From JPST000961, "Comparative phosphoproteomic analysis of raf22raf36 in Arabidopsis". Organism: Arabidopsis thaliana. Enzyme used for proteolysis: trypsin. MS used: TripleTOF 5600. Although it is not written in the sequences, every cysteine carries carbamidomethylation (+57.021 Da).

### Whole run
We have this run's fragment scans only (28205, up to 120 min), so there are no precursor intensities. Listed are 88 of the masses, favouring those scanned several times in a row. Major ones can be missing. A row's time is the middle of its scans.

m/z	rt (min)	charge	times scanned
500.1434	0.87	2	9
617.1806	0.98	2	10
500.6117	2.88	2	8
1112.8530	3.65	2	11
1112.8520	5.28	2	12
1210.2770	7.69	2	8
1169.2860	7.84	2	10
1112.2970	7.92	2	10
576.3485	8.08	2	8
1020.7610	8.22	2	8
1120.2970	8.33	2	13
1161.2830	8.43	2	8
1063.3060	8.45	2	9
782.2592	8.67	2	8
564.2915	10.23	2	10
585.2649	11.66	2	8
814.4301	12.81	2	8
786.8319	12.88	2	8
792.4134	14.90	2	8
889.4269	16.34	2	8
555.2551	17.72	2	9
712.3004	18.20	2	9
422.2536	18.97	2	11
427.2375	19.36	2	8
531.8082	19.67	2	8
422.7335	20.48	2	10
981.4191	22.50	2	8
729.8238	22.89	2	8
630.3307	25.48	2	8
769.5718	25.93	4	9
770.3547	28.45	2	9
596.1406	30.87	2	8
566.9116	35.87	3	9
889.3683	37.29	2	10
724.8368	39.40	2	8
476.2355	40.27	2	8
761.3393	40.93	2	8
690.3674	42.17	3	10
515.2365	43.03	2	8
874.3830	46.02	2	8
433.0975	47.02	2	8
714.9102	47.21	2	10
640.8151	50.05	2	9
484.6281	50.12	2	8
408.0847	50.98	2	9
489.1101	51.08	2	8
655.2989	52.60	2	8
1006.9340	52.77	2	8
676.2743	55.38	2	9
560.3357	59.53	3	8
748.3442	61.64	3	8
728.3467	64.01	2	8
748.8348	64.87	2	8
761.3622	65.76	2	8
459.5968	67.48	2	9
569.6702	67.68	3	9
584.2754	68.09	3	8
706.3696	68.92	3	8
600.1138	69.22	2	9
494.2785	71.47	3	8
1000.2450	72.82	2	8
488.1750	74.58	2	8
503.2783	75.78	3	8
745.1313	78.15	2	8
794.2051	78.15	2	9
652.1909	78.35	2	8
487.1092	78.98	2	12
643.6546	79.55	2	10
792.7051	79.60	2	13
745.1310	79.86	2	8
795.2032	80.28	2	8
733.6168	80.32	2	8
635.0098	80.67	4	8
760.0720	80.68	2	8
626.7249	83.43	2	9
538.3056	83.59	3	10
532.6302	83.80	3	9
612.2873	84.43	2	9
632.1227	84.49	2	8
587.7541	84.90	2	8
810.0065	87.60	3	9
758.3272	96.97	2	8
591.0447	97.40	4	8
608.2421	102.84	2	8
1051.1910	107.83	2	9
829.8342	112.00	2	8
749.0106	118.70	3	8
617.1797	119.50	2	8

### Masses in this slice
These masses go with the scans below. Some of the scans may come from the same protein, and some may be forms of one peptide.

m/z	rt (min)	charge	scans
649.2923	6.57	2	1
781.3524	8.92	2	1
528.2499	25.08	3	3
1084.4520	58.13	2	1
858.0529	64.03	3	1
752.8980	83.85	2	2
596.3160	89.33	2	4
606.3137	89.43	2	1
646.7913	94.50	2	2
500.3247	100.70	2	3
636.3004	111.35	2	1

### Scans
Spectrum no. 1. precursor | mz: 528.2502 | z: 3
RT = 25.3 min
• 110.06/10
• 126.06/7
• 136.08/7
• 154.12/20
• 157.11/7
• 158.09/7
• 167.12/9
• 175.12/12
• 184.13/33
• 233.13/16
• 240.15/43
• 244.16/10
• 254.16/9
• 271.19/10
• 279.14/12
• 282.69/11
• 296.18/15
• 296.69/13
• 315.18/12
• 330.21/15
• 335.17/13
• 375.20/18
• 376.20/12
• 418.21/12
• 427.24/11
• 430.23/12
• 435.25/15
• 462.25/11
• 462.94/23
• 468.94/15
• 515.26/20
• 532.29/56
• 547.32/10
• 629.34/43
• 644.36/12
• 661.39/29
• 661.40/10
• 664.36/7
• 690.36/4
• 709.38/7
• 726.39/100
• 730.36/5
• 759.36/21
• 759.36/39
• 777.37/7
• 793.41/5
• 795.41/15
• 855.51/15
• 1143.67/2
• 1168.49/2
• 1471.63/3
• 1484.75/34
Fragment ions:
m/z 175.12: y1 +R
m/z 532.29: y4 +PPY
m/z 629.34: y5 +P
m/z 315.18: y5++
m/z 726.39: y6 +P
m/z 157.11: b2++ +RR
m/z 690.36: b5 +PS(ph)L
m/z 158.09: y1-NH3
m/z 418.21: y3-NH3
m/z 515.26: y4-NH3
m/z 795.41: y7-H3PO4
m/z 296.18: b2-NH3
m/z 240.15: b4-H3PO4++
m/z 296.69: b5-H3PO4++
m/z 759.36: b6-H3PO4
m/z 254.16: int RP
m/z 136.08: Imm-Y
Best candidate: RRPS(ph)LS(ph)PPPPYR
Estimated confidence: 0.99
Source protein: Serrate RNA effector molecule (SE, Q9ZVD0)

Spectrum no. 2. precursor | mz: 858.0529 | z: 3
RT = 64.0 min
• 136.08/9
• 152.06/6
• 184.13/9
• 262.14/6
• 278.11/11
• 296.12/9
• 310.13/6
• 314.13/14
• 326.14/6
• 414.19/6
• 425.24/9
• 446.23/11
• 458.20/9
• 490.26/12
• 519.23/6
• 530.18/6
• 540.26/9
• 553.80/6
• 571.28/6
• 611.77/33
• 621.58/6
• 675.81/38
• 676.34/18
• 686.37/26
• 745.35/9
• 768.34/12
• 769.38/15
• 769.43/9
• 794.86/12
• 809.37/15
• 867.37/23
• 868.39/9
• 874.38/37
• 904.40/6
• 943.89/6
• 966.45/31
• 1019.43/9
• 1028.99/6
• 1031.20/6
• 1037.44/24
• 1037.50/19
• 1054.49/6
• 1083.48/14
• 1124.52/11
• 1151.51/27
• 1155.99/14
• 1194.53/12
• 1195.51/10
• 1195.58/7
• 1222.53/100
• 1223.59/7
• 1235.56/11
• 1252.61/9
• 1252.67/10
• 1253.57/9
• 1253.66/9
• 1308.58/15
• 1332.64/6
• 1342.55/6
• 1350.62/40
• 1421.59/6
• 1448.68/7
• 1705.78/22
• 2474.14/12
Fragment ions:
m/z 262.14: y2 +DK
m/z 490.26: y4 +EV
m/z 686.37: y6 +PV
m/z 867.37: y7 +T(ph)
m/z 966.45: y8 +V
m/z 1037.50: y9 +A
m/z 1124.52: y10 +S
m/z 1253.57: y11 +E
m/z 1350.62: y12 +P
m/z 675.81: y12++
m/z 458.20: b4
m/z 571.28: b5 +L
m/z 745.35: b7 +SS
m/z 874.38: b8 +E
m/z 1037.44: b9 +Y
m/z 519.23: b9++
m/z 1151.51: b10 +N
m/z 1222.53: b11 +A
m/z 611.77: b11++
m/z 768.34: b14++ +PES
m/z 1705.78: b16 +AV
m/z 943.89: b17++ +T(ph)
m/z 1155.99: b21++
m/z 1235.56: y11-H2O
m/z 326.14: b3-NH3
m/z 1019.43: b9-H2O
m/z 794.86: b15-H2O++
m/z 1194.53: a11
m/z 425.24: int PVEV
Best candidate: RGEDLSSEYNAPESAVT(ph)PVEVDK
Estimated confidence: 0.99
Source protein: hypothetical protein (AT9943_LOCUS19289, A0A7G2FEZ6)

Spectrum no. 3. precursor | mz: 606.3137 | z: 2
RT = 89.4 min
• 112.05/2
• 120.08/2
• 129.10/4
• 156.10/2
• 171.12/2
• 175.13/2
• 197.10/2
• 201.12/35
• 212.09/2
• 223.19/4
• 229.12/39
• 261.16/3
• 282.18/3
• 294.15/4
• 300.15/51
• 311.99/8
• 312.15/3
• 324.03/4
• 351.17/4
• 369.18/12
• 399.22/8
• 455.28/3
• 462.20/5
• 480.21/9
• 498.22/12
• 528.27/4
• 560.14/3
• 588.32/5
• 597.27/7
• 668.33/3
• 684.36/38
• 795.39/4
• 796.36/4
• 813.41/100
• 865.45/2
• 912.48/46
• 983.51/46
Fragment ions: none
Best candidate: no reliable match

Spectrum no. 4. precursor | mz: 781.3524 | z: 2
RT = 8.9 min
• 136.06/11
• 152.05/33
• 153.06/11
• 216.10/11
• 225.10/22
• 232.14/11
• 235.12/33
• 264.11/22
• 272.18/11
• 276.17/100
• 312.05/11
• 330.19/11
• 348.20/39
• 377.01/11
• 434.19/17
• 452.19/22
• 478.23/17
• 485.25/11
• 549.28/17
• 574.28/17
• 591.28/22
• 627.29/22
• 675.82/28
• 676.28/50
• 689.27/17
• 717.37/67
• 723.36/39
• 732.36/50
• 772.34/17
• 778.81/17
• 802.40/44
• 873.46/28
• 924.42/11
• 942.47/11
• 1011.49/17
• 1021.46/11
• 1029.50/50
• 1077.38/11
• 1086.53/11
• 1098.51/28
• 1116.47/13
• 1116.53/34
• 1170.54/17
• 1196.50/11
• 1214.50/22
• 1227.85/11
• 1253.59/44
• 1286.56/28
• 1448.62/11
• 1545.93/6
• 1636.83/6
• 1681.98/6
Fragment ions:
m/z 276.17: y2 +TR
m/z 478.23: y4 +SD
m/z 802.40: y7 +PNL
m/z 873.46: y8 +A
m/z 1214.50: y11 +SSS(ph)
m/z 676.28: y12++ +H
m/z 1448.62: y13 +P
m/z 348.20: b3 +IPH
m/z 689.27: b6 +SSS(ph)
m/z 1286.56: b12
m/z 574.28: y5-NH3
m/z 942.47: y9-H3PO4
m/z 1029.50: y10-H3PO4
m/z 1116.53: y11-H3PO4
m/z 1196.50: y11-H2O
m/z 1253.59: y12-H3PO4
m/z 627.29: y12-H3PO4++
m/z 675.82: y13-H3PO4++
m/z 330.19: b3-H2O
m/z 591.28: b6-H3PO4
m/z 732.36: precursor-H3PO4++
m/z 772.34: precursor-H2O++
m/z 225.10: int HS
m/z 235.12: int PH
Best candidate: IPHSSS(ph)APNLSDTR
Estimated confidence: 0.95
Source protein: RING-type E3 ubiquitin transferase (AT9943_LOCUS14288, A0A7G2EW26)

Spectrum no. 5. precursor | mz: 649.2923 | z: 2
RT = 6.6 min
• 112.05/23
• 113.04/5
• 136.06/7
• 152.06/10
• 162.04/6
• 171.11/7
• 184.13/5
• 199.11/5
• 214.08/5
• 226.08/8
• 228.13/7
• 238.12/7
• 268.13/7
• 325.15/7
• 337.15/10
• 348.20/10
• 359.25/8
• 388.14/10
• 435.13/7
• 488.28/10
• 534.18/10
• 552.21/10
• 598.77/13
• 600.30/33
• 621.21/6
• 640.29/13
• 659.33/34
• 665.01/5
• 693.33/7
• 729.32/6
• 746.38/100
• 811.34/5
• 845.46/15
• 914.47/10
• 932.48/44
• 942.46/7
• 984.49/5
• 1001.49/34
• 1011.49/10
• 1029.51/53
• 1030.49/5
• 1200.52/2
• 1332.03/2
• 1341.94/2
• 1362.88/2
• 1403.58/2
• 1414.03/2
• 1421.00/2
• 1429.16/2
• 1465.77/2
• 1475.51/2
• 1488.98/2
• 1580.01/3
Fragment ions:
m/z 359.25: y3 +LAR
m/z 488.28: y4 +E
m/z 659.33: y6 +GN
m/z 746.38: y7 +S
m/z 845.46: y8 +V
m/z 932.48: y9 +S
m/z 598.77: y11++ +PS(ph)
m/z 552.21: b5
m/z 914.47: y9-H2O
m/z 1001.49: y10-H3PO4
m/z 268.13: b3-H3PO4
m/z 435.13: b4-H2O
m/z 171.11: a2
m/z 600.30: precursor-H3PO4++
m/z 640.29: precursor-H2O++
Best candidate: TPS(ph)SVSGNELAR
Estimated confidence: 0.65
Close rivals: TPSS(ph)VSGNELAR (0.20); T(ph)PSSVSGNELAR (0.10)
Source protein: MAP3K epsilon protein kinase 1 (M3KE1, Q9LJD8)

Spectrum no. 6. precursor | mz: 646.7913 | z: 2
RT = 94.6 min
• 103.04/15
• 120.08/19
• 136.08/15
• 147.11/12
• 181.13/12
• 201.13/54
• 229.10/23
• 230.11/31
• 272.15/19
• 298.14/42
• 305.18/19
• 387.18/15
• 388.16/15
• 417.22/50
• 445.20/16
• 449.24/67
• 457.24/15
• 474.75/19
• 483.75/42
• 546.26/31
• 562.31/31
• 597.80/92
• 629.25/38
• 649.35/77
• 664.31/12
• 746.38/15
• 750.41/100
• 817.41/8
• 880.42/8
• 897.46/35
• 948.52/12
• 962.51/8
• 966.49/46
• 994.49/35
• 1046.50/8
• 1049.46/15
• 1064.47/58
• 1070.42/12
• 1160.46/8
Fragment ions:
m/z 147.11: y1 +K
m/z 305.18: y3 +SA
m/z 449.24: y5 +GS
m/z 562.31: y6 +I
m/z 649.35: y7 +S
m/z 750.41: y8 +T
m/z 897.46: y9 +F
m/z 1064.47: y10 +S(ph)
m/z 966.49: y10-H3PO4
m/z 483.75: y10-H3PO4++
m/z 298.14: b3-H3PO4
m/z 546.26: b5-H3PO4
m/z 746.38: b7-H3PO4
m/z 201.13: a2
m/z 597.80: precursor-H3PO4++
m/z 120.08: Imm-F
Best candidate: DLS(ph)FTSIGSSAK
Estimated confidence: 0.99
Source protein: Chlorophyll a-b binding protein 4, chloroplastic (LHCA4, P27521)

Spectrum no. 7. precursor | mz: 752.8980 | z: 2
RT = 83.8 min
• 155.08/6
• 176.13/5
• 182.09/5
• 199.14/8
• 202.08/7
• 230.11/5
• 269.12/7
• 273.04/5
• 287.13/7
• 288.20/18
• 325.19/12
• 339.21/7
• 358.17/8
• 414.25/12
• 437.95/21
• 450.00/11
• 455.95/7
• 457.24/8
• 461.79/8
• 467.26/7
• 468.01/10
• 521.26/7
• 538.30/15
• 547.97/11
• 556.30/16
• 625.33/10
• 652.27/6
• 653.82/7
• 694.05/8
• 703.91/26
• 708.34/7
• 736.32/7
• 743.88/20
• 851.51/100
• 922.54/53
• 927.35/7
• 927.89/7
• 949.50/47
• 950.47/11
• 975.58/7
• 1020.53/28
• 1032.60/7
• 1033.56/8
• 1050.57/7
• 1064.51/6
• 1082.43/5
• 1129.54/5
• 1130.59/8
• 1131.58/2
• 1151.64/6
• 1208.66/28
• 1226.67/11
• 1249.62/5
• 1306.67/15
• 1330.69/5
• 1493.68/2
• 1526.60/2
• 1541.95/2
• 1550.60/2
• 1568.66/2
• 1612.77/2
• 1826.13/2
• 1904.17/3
Fragment ions:
m/z 288.20: y2 +LR
m/z 949.50: y8
m/z 1020.53: y9 +A
m/z 1249.62: y11 +TQ
m/z 625.33: y11++
m/z 1306.67: y12 +G
m/z 199.14: b2 +VV
m/z 556.30: b6
m/z 1050.57: b11
m/z 1330.69: b13 +S(ph)L
m/z 414.25: y4-H3PO4
m/z 851.51: y8-H3PO4
m/z 922.54: y9-H3PO4
m/z 1130.59: y10-H2O
m/z 1151.64: y11-H3PO4
m/z 1208.66: y12-H3PO4
m/z 339.21: b4-H2O
m/z 467.26: b5-H2O
m/z 538.30: b6-H2O
m/z 975.58: b10-H2O
m/z 1032.60: b11-H2O
m/z 1033.56: b11-NH3
m/z 703.91: precursor-H3PO4++
m/z 743.88: precursor-H2O++
m/z 325.19: int PVQ
m/z 358.17: int GTQA
Best candidate: VVGTQAPVQLGS(ph)LR
Estimated confidence: 0.99
Source protein: GDP-mannose 3,5-epimerase (At5g28840, Q93VR3)

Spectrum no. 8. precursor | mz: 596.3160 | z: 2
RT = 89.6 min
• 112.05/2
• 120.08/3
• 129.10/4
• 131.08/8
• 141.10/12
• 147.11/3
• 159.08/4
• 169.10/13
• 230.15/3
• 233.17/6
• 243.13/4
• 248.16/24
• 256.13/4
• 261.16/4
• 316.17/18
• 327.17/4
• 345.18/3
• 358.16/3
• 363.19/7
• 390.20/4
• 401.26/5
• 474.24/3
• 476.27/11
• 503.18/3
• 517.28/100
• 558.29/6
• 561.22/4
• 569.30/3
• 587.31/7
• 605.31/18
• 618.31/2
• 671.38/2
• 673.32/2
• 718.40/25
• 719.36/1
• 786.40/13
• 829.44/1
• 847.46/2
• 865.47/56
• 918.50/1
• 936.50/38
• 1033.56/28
Fragment ions:
m/z 147.11: y1 +K
m/z 248.16: y2 +T
m/z 363.19: y3 +D
m/z 476.27: y4 +L
m/z 605.31: y5 +E
m/z 718.40: y6 +I
m/z 865.47: y7 +F
m/z 936.50: y8 +A
m/z 1033.56: y9 +P
m/z 517.28: y9++
m/z 159.08: b2 +SA
m/z 256.13: b3 +P
m/z 327.17: b4 +A
m/z 474.24: b5 +F
m/z 587.31: b6 +I
m/z 829.44: b8 +EL
m/z 129.10: y1-H2O
m/z 230.15: y2-H2O
m/z 345.18: y3-H2O
m/z 847.46: y7-H2O
m/z 918.50: y8-H2O
m/z 131.08: a2
m/z 141.10: int AP-CO
m/z 169.10: int AP
m/z 233.17: int FI-CO
m/z 243.13: int IE
m/z 261.16: int FI
m/z 316.17: int PAF
m/z 358.16: int ELD
m/z 390.20: int FIE
m/z 558.29: int PAFIE
m/z 671.38: int PAFIEL
m/z 120.08: Imm-F
Best candidate: SAPAFIELDTK
Estimated confidence: 0.99
Source protein: ATP synthase subunit beta, chloroplastic (atpB, P19366)

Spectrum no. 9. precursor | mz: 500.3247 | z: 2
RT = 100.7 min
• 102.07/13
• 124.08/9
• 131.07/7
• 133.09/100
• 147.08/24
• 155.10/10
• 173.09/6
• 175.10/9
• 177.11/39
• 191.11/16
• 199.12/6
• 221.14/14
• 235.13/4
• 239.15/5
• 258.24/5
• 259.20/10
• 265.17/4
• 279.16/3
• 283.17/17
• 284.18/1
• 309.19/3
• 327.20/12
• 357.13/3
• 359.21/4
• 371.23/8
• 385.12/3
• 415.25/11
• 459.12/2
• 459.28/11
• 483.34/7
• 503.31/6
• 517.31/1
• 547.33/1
Fragment ions: none
Best candidate: unassigned

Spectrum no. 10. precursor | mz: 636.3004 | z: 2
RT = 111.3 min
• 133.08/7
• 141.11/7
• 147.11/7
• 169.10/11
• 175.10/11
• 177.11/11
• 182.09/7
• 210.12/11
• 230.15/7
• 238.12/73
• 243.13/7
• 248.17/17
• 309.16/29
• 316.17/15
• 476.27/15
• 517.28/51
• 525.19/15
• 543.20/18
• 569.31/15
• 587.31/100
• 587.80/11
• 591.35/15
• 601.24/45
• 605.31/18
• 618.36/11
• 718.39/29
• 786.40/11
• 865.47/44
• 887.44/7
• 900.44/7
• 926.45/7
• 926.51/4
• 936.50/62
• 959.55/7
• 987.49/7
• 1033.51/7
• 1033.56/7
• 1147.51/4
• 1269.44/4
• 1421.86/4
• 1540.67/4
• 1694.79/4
Against scan 8, the neutral mass is about 79.97 Da heavier. Shared peaks include scan 8's y2, y4, y5, y6, y7, y8, y9 and y9++.
Fragment ions:
m/z 147.11: y1 +K
m/z 248.17: y2 +T
m/z 476.27: y4 +LD
m/z 605.31: y5 +E
m/z 718.39: y6 +I
m/z 865.47: y7 +F
m/z 936.50: y8 +A
m/z 1033.56: y9 +P
m/z 517.28: y9++
m/z 230.15: y2-H2O
m/z 238.12: b3-H3PO4
m/z 309.16: b4-H3PO4
m/z 569.31: b6-H3PO4
m/z 926.45: b9-H3PO4
m/z 587.31: precursor-H3PO4++
m/z 243.13: int IE
Best candidate: S(ph)APAFIELDTK
Estimated confidence: 0.99
Source protein: ATP synthase subunit beta, chloroplastic (atpB, P19366)

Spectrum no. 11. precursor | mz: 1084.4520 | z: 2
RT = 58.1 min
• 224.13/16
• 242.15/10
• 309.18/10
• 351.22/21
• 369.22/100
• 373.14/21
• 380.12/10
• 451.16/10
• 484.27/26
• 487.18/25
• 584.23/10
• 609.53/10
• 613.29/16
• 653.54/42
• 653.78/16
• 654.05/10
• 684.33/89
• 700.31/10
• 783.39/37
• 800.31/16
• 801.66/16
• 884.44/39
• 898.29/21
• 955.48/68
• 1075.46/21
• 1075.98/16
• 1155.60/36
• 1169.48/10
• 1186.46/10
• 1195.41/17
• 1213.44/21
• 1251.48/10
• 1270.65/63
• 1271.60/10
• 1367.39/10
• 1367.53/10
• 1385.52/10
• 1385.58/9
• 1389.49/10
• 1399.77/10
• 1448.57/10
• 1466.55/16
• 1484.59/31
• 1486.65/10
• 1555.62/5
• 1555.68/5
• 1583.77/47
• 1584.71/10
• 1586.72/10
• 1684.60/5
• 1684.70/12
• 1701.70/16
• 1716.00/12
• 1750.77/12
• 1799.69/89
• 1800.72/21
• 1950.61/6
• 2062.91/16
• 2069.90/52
Fragment ions:
m/z 369.22: y3 +PPR
m/z 613.29: y5 +ED
m/z 684.33: y6 +A
m/z 783.39: y7 +V
m/z 884.44: y8 +T
m/z 955.48: y9 +A
m/z 1155.60: y11 +TV
m/z 1270.65: y12 +D
m/z 1583.77: y15 +PSE
m/z 1750.77: y16 +S(ph)
m/z 898.29: b8
m/z 1213.44: b11 +DTV
m/z 1385.52: b13 +AT
m/z 1484.59: b14 +V
m/z 1555.62: b15 +A
m/z 1799.69: b17 +ED
m/z 487.18: b5-H3PO4
m/z 584.23: b6-H3PO4
m/z 800.31: b8-H3PO4
m/z 1195.41: b11-H2O
m/z 1186.46: b12-H3PO4
m/z 1367.53: b13-H2O
m/z 1466.55: b14-H2O
m/z 1701.70: b17-H3PO4
m/z 1075.46: precursor-H2O++
Best candidate: SESNS(ph)PSEDTVATVAEDPPR
Estimated confidence: 0.60
Close rivals: S(ph)ESNSPSEDTVATVAEDPPR (0.30); SES(ph)NSPSEDTVATVAEDPPR (0.05)
Source protein: Golgin family A protein (C24_LOCUS18854, A0A5S9XV91)

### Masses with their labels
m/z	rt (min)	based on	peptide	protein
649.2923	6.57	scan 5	TPS(ph)SVSGNELAR (site uncertain)	M3KE1
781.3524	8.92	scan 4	IPHSSS(ph)APNLSDTR	RING-type E3 ubiquitin transferase (A0A7G2EW26)
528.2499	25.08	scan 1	RRPS(ph)LS(ph)PPPPYR	SE
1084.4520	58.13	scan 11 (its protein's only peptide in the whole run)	SESNS(ph)PSEDTVATVAEDPPR (site uncertain)	Golgin family A protein (A0A5S9XV91) (rests on one peptide)
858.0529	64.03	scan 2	RGEDLSSEYNAPESAVT(ph)PVEVDK	hypothetical protein (A0A7G2FEZ6)
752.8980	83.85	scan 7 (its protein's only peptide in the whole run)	VVGTQAPVQLGS(ph)LR	At5g28840 (rests on one peptide)
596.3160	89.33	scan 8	SAPAFIELDTK	atpB
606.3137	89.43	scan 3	not assigned	-
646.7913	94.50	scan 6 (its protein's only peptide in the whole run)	DLS(ph)FTSIGSSAK	LHCA4 (rests on one peptide)
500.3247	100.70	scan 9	not assigned	-
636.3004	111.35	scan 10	S(ph)APAFIELDTK	atpB